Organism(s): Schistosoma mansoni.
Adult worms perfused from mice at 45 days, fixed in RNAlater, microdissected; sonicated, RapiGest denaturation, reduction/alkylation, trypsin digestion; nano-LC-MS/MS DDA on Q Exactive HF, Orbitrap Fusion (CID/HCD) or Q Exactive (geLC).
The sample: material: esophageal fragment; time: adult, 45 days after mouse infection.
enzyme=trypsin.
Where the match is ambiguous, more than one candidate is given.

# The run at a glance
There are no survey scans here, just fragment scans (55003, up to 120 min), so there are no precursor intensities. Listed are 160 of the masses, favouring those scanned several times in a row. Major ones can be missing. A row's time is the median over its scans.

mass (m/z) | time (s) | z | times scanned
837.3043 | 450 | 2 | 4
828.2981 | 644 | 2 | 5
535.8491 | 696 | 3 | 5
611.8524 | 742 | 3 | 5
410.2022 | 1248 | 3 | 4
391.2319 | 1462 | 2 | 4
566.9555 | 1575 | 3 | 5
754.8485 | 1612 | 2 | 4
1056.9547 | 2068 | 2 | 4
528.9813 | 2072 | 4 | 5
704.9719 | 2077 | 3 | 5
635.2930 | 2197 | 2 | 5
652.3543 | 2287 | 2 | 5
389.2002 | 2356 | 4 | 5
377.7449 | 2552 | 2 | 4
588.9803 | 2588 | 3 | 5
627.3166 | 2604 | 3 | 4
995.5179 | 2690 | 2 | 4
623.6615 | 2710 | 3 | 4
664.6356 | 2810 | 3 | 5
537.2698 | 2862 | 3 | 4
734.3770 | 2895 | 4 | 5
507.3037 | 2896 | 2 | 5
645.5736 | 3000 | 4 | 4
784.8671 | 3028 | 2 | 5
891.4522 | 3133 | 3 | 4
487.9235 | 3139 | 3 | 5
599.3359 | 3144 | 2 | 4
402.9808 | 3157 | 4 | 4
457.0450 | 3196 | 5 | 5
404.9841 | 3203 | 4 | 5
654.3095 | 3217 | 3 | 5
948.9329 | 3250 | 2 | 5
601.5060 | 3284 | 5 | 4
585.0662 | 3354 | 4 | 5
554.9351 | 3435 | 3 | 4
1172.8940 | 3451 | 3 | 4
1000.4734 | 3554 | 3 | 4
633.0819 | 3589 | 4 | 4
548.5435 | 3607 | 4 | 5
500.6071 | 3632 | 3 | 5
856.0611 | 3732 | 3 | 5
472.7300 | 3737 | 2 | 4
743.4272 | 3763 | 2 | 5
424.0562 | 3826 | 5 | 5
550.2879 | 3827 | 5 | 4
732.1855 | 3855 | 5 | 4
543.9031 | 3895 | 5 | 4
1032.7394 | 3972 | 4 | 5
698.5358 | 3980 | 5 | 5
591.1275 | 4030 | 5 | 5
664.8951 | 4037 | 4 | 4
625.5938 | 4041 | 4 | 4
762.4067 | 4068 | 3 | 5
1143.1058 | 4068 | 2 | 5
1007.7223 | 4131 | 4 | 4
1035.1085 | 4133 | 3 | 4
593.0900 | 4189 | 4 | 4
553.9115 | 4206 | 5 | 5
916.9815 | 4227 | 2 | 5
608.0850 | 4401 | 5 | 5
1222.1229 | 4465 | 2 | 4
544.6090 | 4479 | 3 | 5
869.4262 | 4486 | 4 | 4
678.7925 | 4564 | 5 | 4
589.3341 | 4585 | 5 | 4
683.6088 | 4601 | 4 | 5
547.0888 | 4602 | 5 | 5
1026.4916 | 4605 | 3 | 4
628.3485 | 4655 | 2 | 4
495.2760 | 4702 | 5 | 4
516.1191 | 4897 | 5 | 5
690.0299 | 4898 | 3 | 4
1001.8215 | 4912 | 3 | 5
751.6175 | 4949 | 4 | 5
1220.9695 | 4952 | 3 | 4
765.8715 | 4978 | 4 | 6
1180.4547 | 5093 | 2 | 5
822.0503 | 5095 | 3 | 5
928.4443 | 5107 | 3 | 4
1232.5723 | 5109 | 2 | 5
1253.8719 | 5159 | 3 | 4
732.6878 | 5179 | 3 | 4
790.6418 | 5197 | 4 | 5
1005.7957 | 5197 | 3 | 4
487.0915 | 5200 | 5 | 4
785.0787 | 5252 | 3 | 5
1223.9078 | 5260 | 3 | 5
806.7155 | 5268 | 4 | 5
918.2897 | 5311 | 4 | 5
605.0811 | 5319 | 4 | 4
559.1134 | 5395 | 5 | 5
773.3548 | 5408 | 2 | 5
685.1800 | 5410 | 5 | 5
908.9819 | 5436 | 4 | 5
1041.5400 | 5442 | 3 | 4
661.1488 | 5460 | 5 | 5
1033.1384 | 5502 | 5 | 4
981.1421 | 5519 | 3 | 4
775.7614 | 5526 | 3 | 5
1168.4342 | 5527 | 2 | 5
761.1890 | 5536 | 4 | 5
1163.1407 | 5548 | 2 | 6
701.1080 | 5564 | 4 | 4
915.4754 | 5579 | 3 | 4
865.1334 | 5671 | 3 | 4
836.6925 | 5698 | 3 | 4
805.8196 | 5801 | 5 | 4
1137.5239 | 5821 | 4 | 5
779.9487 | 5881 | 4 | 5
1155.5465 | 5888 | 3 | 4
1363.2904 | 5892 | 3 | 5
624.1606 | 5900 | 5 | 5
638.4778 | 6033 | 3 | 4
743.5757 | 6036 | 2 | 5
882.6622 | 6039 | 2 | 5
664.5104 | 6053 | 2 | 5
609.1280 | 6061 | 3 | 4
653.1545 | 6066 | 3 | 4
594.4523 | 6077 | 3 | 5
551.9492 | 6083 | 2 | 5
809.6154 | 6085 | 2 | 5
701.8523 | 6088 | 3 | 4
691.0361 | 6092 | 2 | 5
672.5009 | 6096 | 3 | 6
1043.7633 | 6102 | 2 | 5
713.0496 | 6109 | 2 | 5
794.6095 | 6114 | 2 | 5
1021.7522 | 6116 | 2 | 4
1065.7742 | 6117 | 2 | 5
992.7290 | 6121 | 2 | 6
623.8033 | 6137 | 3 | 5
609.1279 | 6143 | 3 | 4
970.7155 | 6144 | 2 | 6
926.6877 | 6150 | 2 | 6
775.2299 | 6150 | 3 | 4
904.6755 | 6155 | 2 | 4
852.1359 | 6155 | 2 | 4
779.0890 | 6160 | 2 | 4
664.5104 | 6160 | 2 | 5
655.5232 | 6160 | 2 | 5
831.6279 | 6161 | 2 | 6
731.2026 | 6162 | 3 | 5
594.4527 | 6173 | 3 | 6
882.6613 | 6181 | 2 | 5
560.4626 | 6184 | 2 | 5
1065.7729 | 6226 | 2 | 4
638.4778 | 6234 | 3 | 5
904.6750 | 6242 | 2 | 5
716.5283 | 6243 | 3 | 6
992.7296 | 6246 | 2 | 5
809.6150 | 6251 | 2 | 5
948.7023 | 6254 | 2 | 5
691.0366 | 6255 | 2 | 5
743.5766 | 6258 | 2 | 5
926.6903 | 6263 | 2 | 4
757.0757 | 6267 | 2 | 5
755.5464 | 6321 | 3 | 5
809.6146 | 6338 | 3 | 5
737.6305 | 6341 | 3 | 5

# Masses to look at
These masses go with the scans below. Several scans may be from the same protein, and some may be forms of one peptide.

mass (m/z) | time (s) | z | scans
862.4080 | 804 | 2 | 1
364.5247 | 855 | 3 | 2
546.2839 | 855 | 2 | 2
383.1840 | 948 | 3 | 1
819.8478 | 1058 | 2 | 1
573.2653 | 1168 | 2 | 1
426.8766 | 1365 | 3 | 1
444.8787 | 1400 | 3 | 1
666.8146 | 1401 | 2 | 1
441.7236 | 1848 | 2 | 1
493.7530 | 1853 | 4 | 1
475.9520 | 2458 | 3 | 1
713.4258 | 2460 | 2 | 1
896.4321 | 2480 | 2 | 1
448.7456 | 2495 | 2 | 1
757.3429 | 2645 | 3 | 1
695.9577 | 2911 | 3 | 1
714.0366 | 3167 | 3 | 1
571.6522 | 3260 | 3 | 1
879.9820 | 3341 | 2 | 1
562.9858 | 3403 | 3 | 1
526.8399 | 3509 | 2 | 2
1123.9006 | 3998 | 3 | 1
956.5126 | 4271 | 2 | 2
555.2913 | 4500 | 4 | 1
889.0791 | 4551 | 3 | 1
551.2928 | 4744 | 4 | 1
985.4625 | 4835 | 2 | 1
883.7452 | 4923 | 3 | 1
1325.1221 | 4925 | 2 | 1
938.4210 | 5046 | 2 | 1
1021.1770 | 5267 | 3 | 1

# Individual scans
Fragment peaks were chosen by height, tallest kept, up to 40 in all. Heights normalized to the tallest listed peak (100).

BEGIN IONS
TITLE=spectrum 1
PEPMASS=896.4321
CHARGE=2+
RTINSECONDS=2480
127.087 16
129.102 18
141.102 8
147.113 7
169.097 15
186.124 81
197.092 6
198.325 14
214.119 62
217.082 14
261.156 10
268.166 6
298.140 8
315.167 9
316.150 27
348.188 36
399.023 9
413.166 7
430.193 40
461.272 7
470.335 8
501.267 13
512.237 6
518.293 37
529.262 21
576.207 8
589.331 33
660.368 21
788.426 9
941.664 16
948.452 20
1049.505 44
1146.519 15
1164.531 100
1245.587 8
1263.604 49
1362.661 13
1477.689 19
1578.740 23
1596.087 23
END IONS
Call: NVTDVVDTC[+57.0215]QAAGISNK
Conf.: confident
Alternatives: none
Protein: RNA-splicing ligase RtcB homolog (A0A3Q0KHV1)
Assigned peaks:
mz,ion
129.102,y1-H2O
147.113,y1
186.124,a2
197.092,b2-NH3
214.119,b2
217.082,int(TD)
261.156,y2
298.140,b3-NH3
315.167,b3
316.150,int(VTD)
348.188,y3
413.166,b4-NH3
430.193,b4
461.272,y4
501.267,y5-NH3
512.237,b5-NH3
518.293,y5
529.262,b5
589.331,y6
660.368,y7
788.426,y8
948.452,y9
1049.505,y10
1146.519,y11-H2O
1164.531,y11
1245.587,y12-H2O
1263.604,y12
1362.661,y13
1477.689,y14
1578.740,y15

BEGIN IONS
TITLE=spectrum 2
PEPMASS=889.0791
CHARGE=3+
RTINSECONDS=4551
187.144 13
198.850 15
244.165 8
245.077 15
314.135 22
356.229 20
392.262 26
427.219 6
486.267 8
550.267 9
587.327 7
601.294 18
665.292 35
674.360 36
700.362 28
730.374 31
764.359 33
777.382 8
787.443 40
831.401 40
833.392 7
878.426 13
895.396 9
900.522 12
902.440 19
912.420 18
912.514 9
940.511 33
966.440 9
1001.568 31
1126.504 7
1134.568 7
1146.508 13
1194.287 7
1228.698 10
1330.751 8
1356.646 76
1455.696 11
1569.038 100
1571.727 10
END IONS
Call: [+42.0106]-TSTIERPIWDDVDEAMVDEVM[+15.9949]R
Conf.: fairly confident
Alternatives: none
Protein: 26S protease regulatory subunit 6a, putative (G4M0R9)
Assigned peaks:
mz,ion
314.135,b3-H2O
427.219,b4-H2O
486.267,y4-CH4SO
550.267,y4
601.294,y5-CH4SO
665.292,y5
700.362,y6-CH4SO
730.374,b6
764.359,y6
831.401,y7-CH4SO
895.396,y7
902.440,y8-CH4SO
912.514,a8
940.511,b8
966.440,y8
1146.508,y10-CH4SO
1356.646,b11

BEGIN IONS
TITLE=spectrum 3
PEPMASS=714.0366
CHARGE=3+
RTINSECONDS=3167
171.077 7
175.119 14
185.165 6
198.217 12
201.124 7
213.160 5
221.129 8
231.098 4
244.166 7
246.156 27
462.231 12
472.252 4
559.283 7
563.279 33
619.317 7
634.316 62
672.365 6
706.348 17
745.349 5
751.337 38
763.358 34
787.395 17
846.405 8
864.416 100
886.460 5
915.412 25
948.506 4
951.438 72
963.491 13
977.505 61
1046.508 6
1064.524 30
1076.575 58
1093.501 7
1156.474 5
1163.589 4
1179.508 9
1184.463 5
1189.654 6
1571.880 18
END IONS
Call: IDQEHQILVLSTEATSEAR
Conf.: confident
Alternatives: none
Protein: COP9 signalosome complex subunit 2 (G4V8G0)
Assigned peaks:
mz,ion
175.119,y1
185.165,int(LV-CO)
201.124,a2
213.160,int(LV)
231.098,int(TE)
246.156,y2
462.231,y4
563.279,y5
634.316,y6
745.349,y7-H2O
751.337,b6
763.358,y7
846.405,b7-H2O
864.416,b7
951.438,y9
977.505,b8
1046.508,y10-H2O
1064.524,y10
1076.575,b9
1163.589,y11
1189.654,b10

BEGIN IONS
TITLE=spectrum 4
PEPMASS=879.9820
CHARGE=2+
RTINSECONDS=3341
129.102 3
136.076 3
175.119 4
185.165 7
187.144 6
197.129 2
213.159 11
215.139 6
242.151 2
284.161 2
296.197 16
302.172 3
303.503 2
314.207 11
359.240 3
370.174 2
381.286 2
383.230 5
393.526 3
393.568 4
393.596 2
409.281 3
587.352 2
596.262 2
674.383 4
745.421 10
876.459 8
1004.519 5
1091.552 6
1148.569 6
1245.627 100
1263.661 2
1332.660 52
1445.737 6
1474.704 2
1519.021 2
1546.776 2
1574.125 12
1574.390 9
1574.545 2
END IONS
Call: VLTISPGSQMASVELAR
Conf.: fairly confident
Alternatives: none
Protein: peptidylprolyl isomerase (A0A3Q0KES4)
Assigned peaks:
mz,ion
175.119,y1
185.165,a2
187.144,int(LT-CO)
197.129,int(LT-H2O)
213.159,b2
215.139,int(LT)
284.161,int(TIS-H2O)
296.197,b3-H2O
302.172,int(TIS)
314.207,b3
359.240,y3
370.174,int(PGSQ)
409.281,b4-H2O
587.352,y5
674.383,y6
745.421,y7
876.459,y8
1004.519,y9
1091.552,y10
1148.569,y11
1245.627,y12
1332.660,y13
1445.737,y14
1546.776,y15

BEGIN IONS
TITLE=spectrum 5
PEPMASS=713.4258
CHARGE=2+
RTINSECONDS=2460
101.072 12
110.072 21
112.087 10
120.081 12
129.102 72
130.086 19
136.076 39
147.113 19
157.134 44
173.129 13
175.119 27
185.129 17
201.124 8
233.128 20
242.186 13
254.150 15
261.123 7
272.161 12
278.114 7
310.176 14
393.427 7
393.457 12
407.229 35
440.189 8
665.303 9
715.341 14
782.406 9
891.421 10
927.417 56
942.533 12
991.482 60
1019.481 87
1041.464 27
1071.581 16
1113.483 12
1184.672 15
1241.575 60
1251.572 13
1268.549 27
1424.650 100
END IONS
Call: LKLENNLAAAQLK
Conf.: fairly confident
Alternatives: none
Protein: peptidylprolyl isomerase (A0A3Q0KES4)
Assigned peaks:
mz,ion
101.072,imm Q
129.102,y1-H2O
130.086,y1-NH3
147.113,y1
242.186,b2
942.533,y9
1071.581,y10
1184.672,y11

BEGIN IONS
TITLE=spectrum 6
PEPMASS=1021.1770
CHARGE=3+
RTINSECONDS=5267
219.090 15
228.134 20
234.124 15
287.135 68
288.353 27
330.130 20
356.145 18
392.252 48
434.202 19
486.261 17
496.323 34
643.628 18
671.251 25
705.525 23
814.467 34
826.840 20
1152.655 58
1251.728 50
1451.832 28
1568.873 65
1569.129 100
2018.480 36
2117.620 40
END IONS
Call: TANFLYTEPEEAEDTVVNLANMLHLVK
Conf.: tentative
Alternatives: none
Protein: Nardilysin (M16 family) (A0A3Q0KGP4), if the peptide is right
Assigned peaks:
mz,ion
287.135,b3
330.130,int(EEA)
356.145,int(EPE)
434.202,b4
496.323,y4
671.251,int(PEEAED)
1152.655,y10
1251.728,y11
1451.832,y13

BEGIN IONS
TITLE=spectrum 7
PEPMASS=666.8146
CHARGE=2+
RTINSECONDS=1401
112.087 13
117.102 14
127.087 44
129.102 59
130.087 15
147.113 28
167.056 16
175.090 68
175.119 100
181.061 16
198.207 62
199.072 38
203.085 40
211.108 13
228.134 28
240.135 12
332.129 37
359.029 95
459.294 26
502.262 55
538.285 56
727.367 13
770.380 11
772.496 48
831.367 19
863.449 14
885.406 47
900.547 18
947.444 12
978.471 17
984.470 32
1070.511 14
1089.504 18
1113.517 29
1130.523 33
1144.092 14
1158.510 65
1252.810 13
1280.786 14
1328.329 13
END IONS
Call: AMEVDERPTER
Conf.: fairly confident
Alternatives: none
Protein: 26S protease regulatory subunit 6a, putative (G4M0R9)
Assigned peaks:
mz,ion
112.087,imm R-NH3
175.090,a2
175.119,y1
203.085,b2
332.129,b3
502.262,y4
770.380,y6-NH3
831.367,b7
885.406,y7-NH3
984.470,y8-NH3
1113.517,y9-NH3
1130.523,a10
1158.510,b10

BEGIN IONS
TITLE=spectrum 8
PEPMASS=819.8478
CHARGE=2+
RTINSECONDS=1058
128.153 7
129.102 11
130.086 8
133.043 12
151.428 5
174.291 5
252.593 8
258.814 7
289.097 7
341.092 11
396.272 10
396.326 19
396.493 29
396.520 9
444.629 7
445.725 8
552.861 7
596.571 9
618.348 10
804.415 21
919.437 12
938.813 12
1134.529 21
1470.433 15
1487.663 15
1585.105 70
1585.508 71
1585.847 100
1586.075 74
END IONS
Call: ESC[+57.0215]QTNDGEDDLKK
Conf.: fairly confident
Alternatives: none
Protein: COP9 signalosome complex subunit 2 (G4V8G0)
Assigned peaks:
mz,ion
129.102,y1-H2O
130.086,y1-NH3
133.043,imm C(cam)
618.348,y5
804.415,y7
919.437,y8
1134.529,y10

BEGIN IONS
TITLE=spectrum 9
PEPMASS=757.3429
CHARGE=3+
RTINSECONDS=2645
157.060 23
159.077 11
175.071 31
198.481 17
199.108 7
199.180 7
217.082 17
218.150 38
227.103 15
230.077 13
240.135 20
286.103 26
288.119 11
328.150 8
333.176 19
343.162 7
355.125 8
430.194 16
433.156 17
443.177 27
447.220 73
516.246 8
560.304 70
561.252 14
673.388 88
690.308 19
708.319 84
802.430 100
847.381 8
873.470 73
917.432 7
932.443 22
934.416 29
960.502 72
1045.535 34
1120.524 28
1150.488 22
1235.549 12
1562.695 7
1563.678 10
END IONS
Call: SSEEKFPETDC[+57.0215]SAELINDAK
Conf.: confident
Alternatives: none
Protein: peptidylprolyl isomerase (A0A3Q0KES4)
Assigned peaks:
mz,ion
157.060,b2-H2O
159.077,int(SA)
175.071,b2
199.108,int(PE-CO)
217.082,int(SE)
218.150,y2
227.103,int(PE)
230.077,int(ND)
286.103,b3-H2O
288.119,int(SAE)
328.150,int(PET)
333.176,y3
343.162,int(IND)
430.194,y4-NH3
433.156,b4
443.177,int(PETD)
447.220,y4
560.304,y5
561.252,b5
673.388,y6
690.308,b6-H2O
708.319,b6
802.430,y7
873.470,y8
934.416,b8
960.502,y9
1120.524,y10
1150.488,b10
1235.549,y11
1562.695,y14

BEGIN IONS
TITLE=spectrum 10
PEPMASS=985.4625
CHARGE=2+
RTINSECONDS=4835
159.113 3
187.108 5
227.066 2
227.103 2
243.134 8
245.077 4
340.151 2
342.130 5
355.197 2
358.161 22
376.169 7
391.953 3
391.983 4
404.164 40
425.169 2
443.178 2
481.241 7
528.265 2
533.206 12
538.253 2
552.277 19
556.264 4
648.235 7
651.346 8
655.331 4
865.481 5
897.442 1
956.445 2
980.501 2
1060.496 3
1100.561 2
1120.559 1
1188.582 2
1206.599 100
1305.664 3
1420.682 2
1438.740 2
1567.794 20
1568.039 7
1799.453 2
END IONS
Call: C[+57.0215]FLEDVPEDTLVAGNYK
Conf.: confident
Alternatives: none
Protein: Putative transmembrane transport protein (G4V9Y3)
Assigned peaks:
mz,ion
227.066,int(ED-H2O)
227.103,int(PE)
243.134,int(LE)
245.077,int(ED)
340.151,int(LED-H2O)
342.130,int(PED)
358.161,int(LED)
443.178,int(PEDT)
481.241,y4
552.277,y5
556.264,int(PEDTL)
651.346,y6
655.331,int(PEDTLV)
865.481,y8
980.501,y9
1188.582,y11-H2O
1206.599,y11
1305.664,y12
1420.682,y13

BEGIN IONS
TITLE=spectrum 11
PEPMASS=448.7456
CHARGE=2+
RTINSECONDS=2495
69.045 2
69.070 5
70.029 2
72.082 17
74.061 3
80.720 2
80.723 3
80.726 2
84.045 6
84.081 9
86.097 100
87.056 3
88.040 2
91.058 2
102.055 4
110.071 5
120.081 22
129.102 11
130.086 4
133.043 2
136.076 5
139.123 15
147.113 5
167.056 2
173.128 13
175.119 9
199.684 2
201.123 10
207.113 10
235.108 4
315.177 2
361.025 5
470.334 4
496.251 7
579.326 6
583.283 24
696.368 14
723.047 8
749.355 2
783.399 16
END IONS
Call: ISISSFSR
Conf.: confident
Alternatives: none
Protein: Putative mitochondrial 39S ribosomal protein L39 (A0A3Q0KRS7)
Assigned peaks:
mz,ion
86.097,imm L/I
120.081,imm F
173.128,a2
175.119,y1
201.123,b2
207.113,int(SF-CO)
235.108,int(SF)
496.251,y4
583.283,y5
696.368,y6
783.399,y7

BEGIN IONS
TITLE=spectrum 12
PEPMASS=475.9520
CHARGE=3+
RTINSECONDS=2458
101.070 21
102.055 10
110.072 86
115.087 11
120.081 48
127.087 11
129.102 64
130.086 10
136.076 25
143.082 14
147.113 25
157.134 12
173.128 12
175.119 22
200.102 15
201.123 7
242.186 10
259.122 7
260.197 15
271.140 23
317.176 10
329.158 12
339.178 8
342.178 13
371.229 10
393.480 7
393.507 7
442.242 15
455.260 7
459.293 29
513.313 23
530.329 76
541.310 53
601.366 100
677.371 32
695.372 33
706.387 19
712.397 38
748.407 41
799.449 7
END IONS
Call: LKLENNLAAAQLK
Conf.: confident
Alternatives: none
Protein: peptidylprolyl isomerase (A0A3Q0KES4)
Assigned peaks:
mz,ion
101.070,imm Q
102.055,imm E
129.102,y1-H2O
130.086,y1-NH3
147.113,y1
242.186,b2
260.197,y2
271.140,int(AAQ)
342.178,int(NNL)
371.229,y3-NH3
459.293,y4
530.329,y5
601.366,y6
695.372,b6-NH3
712.397,b6

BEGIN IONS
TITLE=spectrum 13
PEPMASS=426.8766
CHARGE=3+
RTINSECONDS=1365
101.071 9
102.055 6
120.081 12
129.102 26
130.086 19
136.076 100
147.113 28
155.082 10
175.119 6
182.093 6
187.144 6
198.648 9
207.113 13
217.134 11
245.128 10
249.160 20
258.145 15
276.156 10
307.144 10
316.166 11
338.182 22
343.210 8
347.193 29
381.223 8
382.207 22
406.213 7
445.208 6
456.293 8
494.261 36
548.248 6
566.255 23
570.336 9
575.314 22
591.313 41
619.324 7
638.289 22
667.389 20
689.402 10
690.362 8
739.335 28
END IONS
Call: no peptide assigned

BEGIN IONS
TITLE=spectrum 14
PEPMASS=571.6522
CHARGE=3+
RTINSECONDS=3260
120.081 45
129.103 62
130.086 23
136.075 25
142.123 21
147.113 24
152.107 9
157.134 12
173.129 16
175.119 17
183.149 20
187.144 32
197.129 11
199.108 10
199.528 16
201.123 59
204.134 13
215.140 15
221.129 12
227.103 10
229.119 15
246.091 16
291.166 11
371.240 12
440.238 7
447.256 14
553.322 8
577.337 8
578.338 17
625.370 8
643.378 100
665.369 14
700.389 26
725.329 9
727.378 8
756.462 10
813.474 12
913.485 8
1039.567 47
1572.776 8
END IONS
Call: LTQTLFDHIPVGVGSK via the M+1 peak
Conf.: fairly confident
Alternatives: none
Protein: RNA-splicing ligase RtcB homolog (A0A3Q0KHV1)
Assigned peaks:
mz,ion
120.081,imm F
129.103,y1-H2O
130.086,y1-NH3
147.113,y1
187.144,a2
197.129,b2-H2O
215.140,b2
291.166,y3
447.256,y5
625.370,y7-H2O
643.378,y7
756.462,y8

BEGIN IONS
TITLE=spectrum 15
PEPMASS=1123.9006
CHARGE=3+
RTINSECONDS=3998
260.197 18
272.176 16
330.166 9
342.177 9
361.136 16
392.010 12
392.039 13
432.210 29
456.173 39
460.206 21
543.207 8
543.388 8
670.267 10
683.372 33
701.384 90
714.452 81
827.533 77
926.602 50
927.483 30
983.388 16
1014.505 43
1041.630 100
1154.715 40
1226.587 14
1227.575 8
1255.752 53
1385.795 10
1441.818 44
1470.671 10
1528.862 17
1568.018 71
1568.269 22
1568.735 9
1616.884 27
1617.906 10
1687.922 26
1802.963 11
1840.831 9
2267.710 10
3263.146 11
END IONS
Call: STDGVKLPESPDQDVDASSGETIDVLGNGLIIK
Conf.: confident
Alternatives: none
Protein: peptidylprolyl isomerase (A0A3Q0KES4)
Assigned peaks:
mz,ion
260.197,y2
330.166,int(TID)
342.177,int(LGNG)
361.136,b4
432.210,a5
456.173,int(PDQD)
460.206,b5
543.388,y5
670.267,int(PDQDVD)
683.372,b7-H2O
701.384,b7
714.452,y7
827.533,y8
926.602,y9
927.483,b9
1014.505,b10
1041.630,y10
1154.715,y11
1226.587,b12
1255.752,y12
1441.818,y14
1528.862,y15
1568.735,b15

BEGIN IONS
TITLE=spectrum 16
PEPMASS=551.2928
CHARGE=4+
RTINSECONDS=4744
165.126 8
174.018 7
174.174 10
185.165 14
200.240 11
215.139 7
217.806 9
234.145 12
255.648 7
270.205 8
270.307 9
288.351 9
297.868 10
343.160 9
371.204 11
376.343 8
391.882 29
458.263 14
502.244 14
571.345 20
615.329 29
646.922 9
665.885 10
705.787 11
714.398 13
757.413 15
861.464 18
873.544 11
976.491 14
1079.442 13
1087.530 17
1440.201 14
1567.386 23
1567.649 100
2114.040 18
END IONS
Call: KLESLADEIVQDFVLMHSK
Conf.: confident
Alternatives: none
Protein: Transmembrane protein tmp21-related (A0A3Q0KI75)
Assigned peaks:
mz,ion
234.145,y2
343.160,int(VQD)
371.204,y3
458.263,b4
502.244,y4
571.345,b5
615.329,y5
714.398,y6
757.413,b7
861.464,y7
976.491,y8
1087.530,y9-NH3

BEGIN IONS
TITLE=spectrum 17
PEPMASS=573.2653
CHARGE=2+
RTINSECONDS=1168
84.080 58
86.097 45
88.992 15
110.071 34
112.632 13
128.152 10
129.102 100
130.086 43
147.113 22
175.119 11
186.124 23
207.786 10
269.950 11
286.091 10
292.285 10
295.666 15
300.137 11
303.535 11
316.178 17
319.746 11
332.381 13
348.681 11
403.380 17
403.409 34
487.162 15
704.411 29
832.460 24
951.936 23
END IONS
Call: not identified

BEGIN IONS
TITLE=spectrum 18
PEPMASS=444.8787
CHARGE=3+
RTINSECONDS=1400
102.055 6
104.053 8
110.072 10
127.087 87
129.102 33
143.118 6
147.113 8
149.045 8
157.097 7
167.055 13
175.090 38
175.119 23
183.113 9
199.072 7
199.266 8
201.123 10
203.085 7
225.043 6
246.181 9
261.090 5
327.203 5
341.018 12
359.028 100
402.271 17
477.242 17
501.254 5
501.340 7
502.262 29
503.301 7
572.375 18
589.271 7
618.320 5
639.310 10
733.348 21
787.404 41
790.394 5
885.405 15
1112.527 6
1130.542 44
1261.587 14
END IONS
Same neutral mass as scan 7, at another charge and at about the same time. Shared peaks include scan 7's b2, y1 and y4.
Call: AMEVDERPTER
Conf.: confident
Alternatives: none
Protein: 26S protease regulatory subunit 6a, putative (G4M0R9)
Assigned peaks:
mz,ion
102.055,imm E
104.053,imm M
175.090,a2
175.119,y1
203.085,b2
501.254,y8 2+
502.262,y4
787.404,y6
885.405,y7-NH3
1112.527,y9-H2O
1130.542,y9
1261.587,y10

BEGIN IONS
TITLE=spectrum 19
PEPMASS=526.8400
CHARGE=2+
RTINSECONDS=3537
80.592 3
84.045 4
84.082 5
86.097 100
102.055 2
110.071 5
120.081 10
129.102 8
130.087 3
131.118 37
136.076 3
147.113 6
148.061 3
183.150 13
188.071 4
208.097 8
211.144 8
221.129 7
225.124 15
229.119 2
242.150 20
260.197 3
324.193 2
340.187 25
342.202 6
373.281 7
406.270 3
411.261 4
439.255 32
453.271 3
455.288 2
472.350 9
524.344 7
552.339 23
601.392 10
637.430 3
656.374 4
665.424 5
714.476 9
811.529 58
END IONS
Call: LQPIEVLLK
Conf.: confident
Alternatives: none
Protein: Transmembrane protein tmp21-related (A0A3Q0KI75)
Assigned peaks:
mz,ion
84.045,imm E-H2O
84.082,imm K-NH3
86.097,imm L/I
102.055,imm E
129.102,y1-H2O
130.087,y1-NH3
147.113,y1
183.150,int(PI-CO)
211.144,int(PI)
225.124,b2-NH3
229.119,int(EV)
242.150,b2
260.197,y2
324.193,int(IEV-H2O)
340.187,int(PIE)
342.202,int(IEV)
373.281,y3
406.270,y7 2+
439.255,int(PIEV)
455.288,int(IEVL)
472.350,y4
552.339,int(PIEVL)
601.392,y5
665.424,int(PIEVLL)
714.476,y6
811.529,y7

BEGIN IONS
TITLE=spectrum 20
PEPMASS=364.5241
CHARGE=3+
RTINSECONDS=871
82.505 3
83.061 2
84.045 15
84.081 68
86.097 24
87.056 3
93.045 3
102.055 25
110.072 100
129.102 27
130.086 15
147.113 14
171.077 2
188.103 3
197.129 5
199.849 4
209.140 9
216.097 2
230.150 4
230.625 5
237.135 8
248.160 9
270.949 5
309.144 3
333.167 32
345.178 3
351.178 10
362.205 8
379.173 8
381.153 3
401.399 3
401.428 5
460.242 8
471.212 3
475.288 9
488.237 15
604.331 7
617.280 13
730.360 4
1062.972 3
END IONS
Call: HVNHEINTK
Conf.: confident
Alternatives: none
Protein: 26S protease regulatory subunit 6a, putative (G4M0R9)
Assigned peaks:
mz,ion
84.045,imm E-H2O
84.081,imm K-NH3
86.097,imm L/I
87.056,imm N
102.055,imm E
110.072,imm H
129.102,y1-H2O
130.086,y1-NH3
147.113,y1
188.103,int(NT-CO)
209.140,a2
216.097,int(NT)
230.150,y2-H2O
237.135,b2
248.160,y2
309.144,b5 2+
333.167,b3-H2O
345.178,y3-NH3
351.178,b3
362.205,y3
381.153,int(NHE)
460.242,a4
471.212,b4-NH3
475.288,y4
488.237,b4
604.331,y5
617.280,b5
730.360,b6

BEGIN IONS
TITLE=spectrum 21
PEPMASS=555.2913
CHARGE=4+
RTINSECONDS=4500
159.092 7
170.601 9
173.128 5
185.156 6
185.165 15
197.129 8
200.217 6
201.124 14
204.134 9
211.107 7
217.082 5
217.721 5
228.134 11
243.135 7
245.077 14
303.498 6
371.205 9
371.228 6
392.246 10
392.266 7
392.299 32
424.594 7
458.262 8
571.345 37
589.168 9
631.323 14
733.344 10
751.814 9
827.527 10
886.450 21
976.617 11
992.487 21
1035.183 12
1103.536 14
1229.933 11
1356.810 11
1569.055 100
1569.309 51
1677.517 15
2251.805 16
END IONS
Against scan 16, this peptide measures about 15.99 Da heavier. The peaks in common include scan 16's b4, b5 and y3. Moved by the same mass: scan 16's y5 to 631.323, y8 to 992.487.
Call: KLESLADEIVQDFVLM[+15.9949]HSK
Conf.: fairly confident
Alternatives: none
Protein: Transmembrane protein tmp21-related (A0A3Q0KI75)
Assigned peaks:
mz,ion
371.205,y3
371.228,b3
458.262,b4
571.345,b5
631.323,y5
886.450,b8
992.487,y8

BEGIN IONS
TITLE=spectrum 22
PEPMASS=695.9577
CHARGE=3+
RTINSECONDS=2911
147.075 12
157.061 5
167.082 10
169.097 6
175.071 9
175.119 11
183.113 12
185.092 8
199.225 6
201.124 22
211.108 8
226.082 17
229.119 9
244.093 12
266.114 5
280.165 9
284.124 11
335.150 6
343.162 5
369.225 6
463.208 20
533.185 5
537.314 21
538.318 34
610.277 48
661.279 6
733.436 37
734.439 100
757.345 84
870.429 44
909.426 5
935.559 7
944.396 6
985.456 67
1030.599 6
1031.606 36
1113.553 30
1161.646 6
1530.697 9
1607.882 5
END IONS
Call: no reliable match

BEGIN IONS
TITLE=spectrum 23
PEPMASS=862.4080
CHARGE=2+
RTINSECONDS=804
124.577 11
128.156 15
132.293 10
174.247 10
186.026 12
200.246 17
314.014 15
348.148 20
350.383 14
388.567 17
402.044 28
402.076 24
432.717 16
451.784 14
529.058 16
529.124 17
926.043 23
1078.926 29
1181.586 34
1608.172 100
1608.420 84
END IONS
Call: unknown

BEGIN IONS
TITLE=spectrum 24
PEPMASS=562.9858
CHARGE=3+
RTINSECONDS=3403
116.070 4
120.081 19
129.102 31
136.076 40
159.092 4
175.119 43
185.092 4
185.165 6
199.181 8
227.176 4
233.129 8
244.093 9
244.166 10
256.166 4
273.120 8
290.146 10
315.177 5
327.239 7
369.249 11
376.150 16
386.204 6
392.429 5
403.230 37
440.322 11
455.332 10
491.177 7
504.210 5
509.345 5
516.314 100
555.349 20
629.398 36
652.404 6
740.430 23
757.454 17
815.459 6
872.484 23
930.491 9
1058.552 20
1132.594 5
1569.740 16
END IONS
Call: VKVIDPYDQILLDR
Conf.: confident
Alternatives: none
Protein: Putative transmembrane transport protein (G4V9Y3)
Assigned peaks:
mz,ion
136.076,imm Y
175.119,y1
199.181,int(IL-CO)
227.176,int(IL)
244.093,int(DQ)
273.120,y2-NH3
290.146,y2
327.239,b3
376.150,int(DPY)
386.204,y3-NH3
403.230,y3
440.322,b4
491.177,int(DPYD)
504.210,int(PYDQ)
516.314,y4
555.349,b5
629.398,y5
652.404,b6
740.430,y6-NH3
757.454,y6
815.459,b7
872.484,y7
930.491,b8
1058.552,b9
1132.594,y9

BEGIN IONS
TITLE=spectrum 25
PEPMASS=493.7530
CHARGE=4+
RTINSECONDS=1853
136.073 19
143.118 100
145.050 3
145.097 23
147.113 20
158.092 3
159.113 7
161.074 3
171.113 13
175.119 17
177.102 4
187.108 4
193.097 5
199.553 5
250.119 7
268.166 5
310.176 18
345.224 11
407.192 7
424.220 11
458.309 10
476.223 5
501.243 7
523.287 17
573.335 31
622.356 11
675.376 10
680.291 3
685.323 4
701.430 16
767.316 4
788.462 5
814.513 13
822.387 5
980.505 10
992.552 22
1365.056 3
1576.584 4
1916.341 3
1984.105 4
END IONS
Call: GLGGETRPSHGDSVVVNYK
Conf.: fairly confident
Alternatives: none
Protein: peptidylprolyl isomerase (A0A3Q0KES4)
Assigned peaks:
mz,ion
136.073,imm Y
143.118,a2
147.113,y1
159.113,int(SV-CO)
171.113,b2
187.108,int(SV)
310.176,y2
407.192,y3-NH3
424.220,y3
523.287,y4
622.356,y5
980.505,y9

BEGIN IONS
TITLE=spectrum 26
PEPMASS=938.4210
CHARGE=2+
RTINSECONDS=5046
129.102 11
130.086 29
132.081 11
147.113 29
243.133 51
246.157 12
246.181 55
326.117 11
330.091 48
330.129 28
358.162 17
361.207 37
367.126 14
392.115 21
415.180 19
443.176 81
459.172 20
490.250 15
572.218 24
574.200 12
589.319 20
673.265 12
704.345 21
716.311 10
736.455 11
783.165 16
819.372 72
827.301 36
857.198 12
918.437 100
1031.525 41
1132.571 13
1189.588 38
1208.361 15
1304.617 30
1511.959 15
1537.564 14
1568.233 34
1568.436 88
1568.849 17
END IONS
Call: C[+39.9949]WLEDGTLVDDVEDVK
Conf.: leaning
Alternatives: none
Protein: peptidylprolyl isomerase (A0A3Q0KES4), if the peptide is right
Assigned peaks:
mz,ion
129.102,y1-H2O
130.086,y1-NH3
147.113,y1
243.133,int(LE)
246.181,y2
330.091,b2
330.129,int(VDD)
358.162,int(LED)
361.207,y3
415.180,a3
443.176,b3
459.172,int(DDVE)
490.250,y4
572.218,b4
589.319,y5
704.345,y6
819.372,y7
827.301,b7-H2O
918.437,y8
1031.525,y9
1132.571,y10
1189.588,y11
1304.617,y12

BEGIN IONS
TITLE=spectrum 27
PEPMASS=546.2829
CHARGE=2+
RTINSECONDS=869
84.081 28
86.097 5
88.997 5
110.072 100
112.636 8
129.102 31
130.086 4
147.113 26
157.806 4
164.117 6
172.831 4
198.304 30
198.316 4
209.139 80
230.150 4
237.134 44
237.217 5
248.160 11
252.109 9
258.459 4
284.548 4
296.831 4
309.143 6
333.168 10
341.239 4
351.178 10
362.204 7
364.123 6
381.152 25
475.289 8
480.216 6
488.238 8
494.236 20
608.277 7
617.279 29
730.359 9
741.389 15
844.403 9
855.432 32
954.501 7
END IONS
The same neutral mass as scan 20, at another charge and at about the same time. Recurring here: scan 20's b4, b5, b5 2+, b6, y1, y2, y3 and y4.
Call: HVNHEINTK
Conf.: confident
Alternatives: none
Protein: 26S protease regulatory subunit 6a, putative (G4M0R9)
Assigned peaks:
mz,ion
84.081,imm K-NH3
86.097,imm L/I
110.072,imm H
129.102,y1-H2O
130.086,y1-NH3
147.113,y1
209.139,a2
230.150,y2-H2O
237.134,b2
248.160,y2
252.109,int(NH)
309.143,b5 2+
333.168,b3-H2O
351.178,b3
362.204,y3
381.152,int(NHE)
475.289,y4
480.216,int(VNHE)
488.238,b4
494.236,int(NHEI)
617.279,b5
730.359,b6
741.389,y6
844.403,b7
855.432,y7
954.501,y8

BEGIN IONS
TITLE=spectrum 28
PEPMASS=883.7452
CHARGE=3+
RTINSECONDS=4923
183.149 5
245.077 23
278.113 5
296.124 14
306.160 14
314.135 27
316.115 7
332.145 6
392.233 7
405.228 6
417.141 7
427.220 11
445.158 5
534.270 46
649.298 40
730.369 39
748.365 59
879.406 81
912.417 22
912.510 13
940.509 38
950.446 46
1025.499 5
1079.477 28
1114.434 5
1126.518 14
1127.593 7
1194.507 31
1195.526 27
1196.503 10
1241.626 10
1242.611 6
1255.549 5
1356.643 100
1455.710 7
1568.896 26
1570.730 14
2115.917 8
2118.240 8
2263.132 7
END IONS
Relative to scan 2, this peptide measures about 16.00 Da lighter. Shared peaks include that scan's b6, b8 and b11. Moved by the same mass: scan 2's y4 to 534.270, y5 to 649.298, y6 to 748.365, y7 to 879.406, y8 to 950.446.
Call: [+42.0106]-TSTIERPIWDDVDEAMVDEVMR
Conf.: confident
Alternatives: none
Protein: 26S protease regulatory subunit 6a, putative (G4M0R9)
Assigned peaks:
mz,ion
245.077,int(DE)
306.160,y2
314.135,b3-H2O
316.115,int(DEA)
332.145,b3
405.228,y3
417.141,int(WDD)
427.220,b4-H2O
445.158,int(DDVD)
534.270,y4
649.298,y5
730.369,b6
748.365,y6
879.406,y7
912.510,a8
940.509,b8
950.446,y8
1079.477,y9
1194.507,y10
1241.626,b10
1356.643,b11
1455.710,b12
1570.730,b13

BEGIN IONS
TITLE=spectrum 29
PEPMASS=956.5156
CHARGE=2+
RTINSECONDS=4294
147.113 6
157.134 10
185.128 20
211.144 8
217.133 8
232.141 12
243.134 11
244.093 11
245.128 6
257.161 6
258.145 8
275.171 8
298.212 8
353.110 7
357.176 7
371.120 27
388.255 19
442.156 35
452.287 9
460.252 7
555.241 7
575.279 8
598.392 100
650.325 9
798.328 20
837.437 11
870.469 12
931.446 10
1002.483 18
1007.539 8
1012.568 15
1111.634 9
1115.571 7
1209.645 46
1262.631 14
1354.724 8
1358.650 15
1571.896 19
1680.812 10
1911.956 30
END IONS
Call: ALLEMNEVDDAIPILQK
Conf.: fairly confident
Alternatives: none
Protein: peptidylprolyl isomerase (A0A3Q0KES4)
Assigned peaks:
mz,ion
147.113,y1
157.134,a2
185.128,b2
257.161,y2-H2O
258.145,y2-NH3
275.171,y2
298.212,b3
388.255,y3
452.287,int(PILQ)
598.392,y5
1012.568,y9
1111.634,y10
1354.724,y12

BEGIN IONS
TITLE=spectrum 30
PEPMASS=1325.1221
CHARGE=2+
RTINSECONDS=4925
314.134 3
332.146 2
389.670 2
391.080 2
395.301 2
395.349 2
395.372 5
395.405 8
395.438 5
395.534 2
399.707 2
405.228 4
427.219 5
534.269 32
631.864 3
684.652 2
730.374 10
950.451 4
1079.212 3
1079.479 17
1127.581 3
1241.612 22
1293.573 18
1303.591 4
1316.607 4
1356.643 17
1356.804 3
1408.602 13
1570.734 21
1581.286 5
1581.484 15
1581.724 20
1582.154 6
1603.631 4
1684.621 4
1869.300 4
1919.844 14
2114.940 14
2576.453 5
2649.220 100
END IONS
Same neutral mass as scan 28, at another charge and at about the same time. Shared peaks include scan 28's b6, b10, b11, b13, y3, y4, y8 and y9.
Call: [+42.0106]-TSTIERPIWDDVDEAMVDEVMR
Conf.: fairly confident
Alternatives: none
Protein: 26S protease regulatory subunit 6a, putative (G4M0R9)
Assigned peaks:
mz,ion
314.134,b3-H2O
332.146,b3
405.228,y3
427.219,b4-H2O
534.269,y4
730.374,b6
950.451,y8
1079.479,y9
1241.612,b10
1293.573,y11
1316.607,precursor-NH3 2+
1356.643,b11
1408.602,y12
1570.734,b13
1919.844,y16
2649.220,precursor

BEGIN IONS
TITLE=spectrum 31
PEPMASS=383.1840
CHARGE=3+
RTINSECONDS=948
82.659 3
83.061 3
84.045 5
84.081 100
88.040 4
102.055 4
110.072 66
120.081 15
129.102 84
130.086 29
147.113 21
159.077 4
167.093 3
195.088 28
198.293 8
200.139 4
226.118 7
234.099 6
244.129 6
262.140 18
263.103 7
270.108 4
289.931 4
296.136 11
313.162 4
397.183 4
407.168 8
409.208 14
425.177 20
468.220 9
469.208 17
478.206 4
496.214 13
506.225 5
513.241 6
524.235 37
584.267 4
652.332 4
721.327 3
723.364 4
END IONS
Call: HGTEAKDFDK
Conf.: confident
Alternatives: none
Protein: Transmembrane protein tmp21-related (A0A3Q0KI75)
Assigned peaks:
mz,ion
84.045,imm E-H2O
84.081,imm K-NH3
88.040,imm D
102.055,imm E
110.072,imm H
120.081,imm F
129.102,y1-H2O
130.086,y1-NH3
147.113,y1
159.077,int(GT)
167.093,a2
195.088,b2
200.139,int(AK)
244.129,y2-H2O
262.140,y2
263.103,int(DF)
296.136,b3
397.183,a4
407.168,b4-H2O
409.208,y3
425.177,b4
468.220,a5
478.206,b5-H2O
496.214,b5
506.225,y4-H2O
524.235,y4
652.332,y5
721.327,b7-H2O
723.364,y6

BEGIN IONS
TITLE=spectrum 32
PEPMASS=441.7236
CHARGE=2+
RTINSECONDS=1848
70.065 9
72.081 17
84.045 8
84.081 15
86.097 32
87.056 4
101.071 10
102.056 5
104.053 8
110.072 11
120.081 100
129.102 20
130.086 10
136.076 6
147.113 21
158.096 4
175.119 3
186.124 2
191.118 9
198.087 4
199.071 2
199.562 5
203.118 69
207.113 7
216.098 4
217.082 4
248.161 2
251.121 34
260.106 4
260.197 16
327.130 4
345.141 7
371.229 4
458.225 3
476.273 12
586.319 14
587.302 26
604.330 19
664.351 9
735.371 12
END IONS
Call: FMQSELK
Conf.: confident
Alternatives: none
Protein: 26S protease regulatory subunit 6a, putative (G4M0R9)
Assigned peaks:
mz,ion
84.045,imm E-H2O
84.081,imm K-NH3
86.097,imm L/I
101.071,imm Q
102.056,imm E
104.053,imm M
120.081,imm F
129.102,y1-H2O
130.086,y1-NH3
147.113,y1
198.087,int(QS-H2O)
199.071,int(SE-H2O)
216.098,int(QS)
217.082,int(SE)
251.121,a2
260.106,int(MQ)
260.197,y2
327.130,int(QSE-H2O)
345.141,int(QSE)
371.229,y3-H2O
458.225,int(QSEL)
476.273,y4
586.319,y5-H2O
587.302,y5-NH3
604.330,y5
735.371,y6

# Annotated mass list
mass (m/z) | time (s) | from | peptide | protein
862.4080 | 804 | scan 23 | unlabelled | -
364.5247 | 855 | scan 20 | HVNHEINTK | 26S protease regulatory subunit 6a, putative (G4M0R9)
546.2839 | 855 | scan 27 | HVNHEINTK | 26S protease regulatory subunit 6a, putative (G4M0R9)
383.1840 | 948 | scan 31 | HGTEAKDFDK | Transmembrane protein tmp21-related (A0A3Q0KI75)
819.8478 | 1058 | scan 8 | ESC[+57.0215]QTNDGEDDLKK | COP9 signalosome complex subunit 2 (G4V8G0)
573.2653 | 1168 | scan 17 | unlabelled | -
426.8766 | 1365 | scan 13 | unlabelled | -
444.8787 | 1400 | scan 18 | AMEVDERPTER | 26S protease regulatory subunit 6a, putative (G4M0R9)
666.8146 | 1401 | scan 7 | AMEVDERPTER | 26S protease regulatory subunit 6a, putative (G4M0R9)
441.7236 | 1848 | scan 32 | FMQSELK | 26S protease regulatory subunit 6a, putative (G4M0R9)
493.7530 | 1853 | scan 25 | GLGGETRPSHGDSVVVNYK | peptidylprolyl isomerase (A0A3Q0KES4)
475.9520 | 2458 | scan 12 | LKLENNLAAAQLK | peptidylprolyl isomerase (A0A3Q0KES4)
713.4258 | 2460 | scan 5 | LKLENNLAAAQLK | peptidylprolyl isomerase (A0A3Q0KES4)
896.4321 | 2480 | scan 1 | NVTDVVDTC[+57.0215]QAAGISNK | RNA-splicing ligase RtcB homolog (A0A3Q0KHV1)
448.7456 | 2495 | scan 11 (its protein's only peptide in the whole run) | ISISSFSR | Putative mitochondrial 39S ribosomal protein L39 (A0A3Q0KRS7) (rests on one peptide)
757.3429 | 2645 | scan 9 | SSEEKFPETDC[+57.0215]SAELINDAK | peptidylprolyl isomerase (A0A3Q0KES4)
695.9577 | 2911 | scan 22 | unlabelled | -
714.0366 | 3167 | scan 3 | IDQEHQILVLSTEATSEAR | COP9 signalosome complex subunit 2 (G4V8G0)
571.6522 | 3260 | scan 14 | LTQTLFDHIPVGVGSK via the M+1 peak | RNA-splicing ligase RtcB homolog (A0A3Q0KHV1)
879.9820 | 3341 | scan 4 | VLTISPGSQMASVELAR | peptidylprolyl isomerase (A0A3Q0KES4)
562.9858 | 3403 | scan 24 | VKVIDPYDQILLDR | Putative transmembrane transport protein (G4V9Y3)
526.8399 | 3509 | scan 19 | LQPIEVLLK | Transmembrane protein tmp21-related (A0A3Q0KI75)
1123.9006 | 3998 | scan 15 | STDGVKLPESPDQDVDASSGETIDVLGNGLIIK | peptidylprolyl isomerase (A0A3Q0KES4)
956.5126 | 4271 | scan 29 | ALLEMNEVDDAIPILQK | peptidylprolyl isomerase (A0A3Q0KES4)
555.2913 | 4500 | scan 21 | KLESLADEIVQDFVLM[+15.9949]HSK | Transmembrane protein tmp21-related (A0A3Q0KI75)
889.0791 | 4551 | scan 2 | [+42.0106]-TSTIERPIWDDVDEAMVDEVM[+15.9949]R | 26S protease regulatory subunit 6a, putative (G4M0R9)
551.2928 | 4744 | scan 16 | KLESLADEIVQDFVLMHSK | Transmembrane protein tmp21-related (A0A3Q0KI75)
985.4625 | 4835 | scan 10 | C[+57.0215]FLEDVPEDTLVAGNYK | Putative transmembrane transport protein (G4V9Y3)
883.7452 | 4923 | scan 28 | [+42.0106]-TSTIERPIWDDVDEAMVDEVMR | 26S protease regulatory subunit 6a, putative (G4M0R9)
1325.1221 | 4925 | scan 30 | [+42.0106]-TSTIERPIWDDVDEAMVDEVMR | 26S protease regulatory subunit 6a, putative (G4M0R9)
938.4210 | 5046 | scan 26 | C[+39.9949]WLEDGTLVDDVEDVK (uncertain) | peptidylprolyl isomerase (A0A3Q0KES4), if the peptide is right
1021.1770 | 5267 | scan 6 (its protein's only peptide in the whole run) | TANFLYTEPEEAEDTVVNLANMLHLVK (uncertain) | Nardilysin (M16 family) (A0A3Q0KGP4), if the peptide is right (rests on one peptide)

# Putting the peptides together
- Scans 1 and 14: 2 peptides of RNA-splicing ligase RtcB homolog (A0A3Q0KHV1). These scans cover residues 143-158 and 477-493 of its 505 residues.
- Scans 2, 7, 18, 20, 27, 28, 30 and 32: 4 peptides of 26S protease regulatory subunit 6a, putative (G4M0R9). These scans cover residues 2-23, 42-57 and 163-173 of its 428 residues.
- Scans 3 and 8: 2 peptides of COP9 signalosome complex subunit 2 (G4V8G0). These scans cover residues 176-189 and 401-419 of its 445 residues.
- Scans 4, 5, 9, 12, 15, 25 and 29: 6 peptides of peptidylprolyl isomerase (A0A3Q0KES4). These scans cover residues 34-66, 72-90, 223-255 and 286-319 of its 394 residues. Scan 26 may belong here too.
- Scans 10 and 24: 2 peptides of Putative transmembrane transport protein (G4V9Y3). These scans cover residues 30-46 and 65-78 of its 211 residues.
- Scans 16, 19, 21 and 31: 3 peptides of Transmembrane protein tmp21-related (A0A3Q0KI75). These scans cover residues 115-124 and 131-158 of its 206 residues.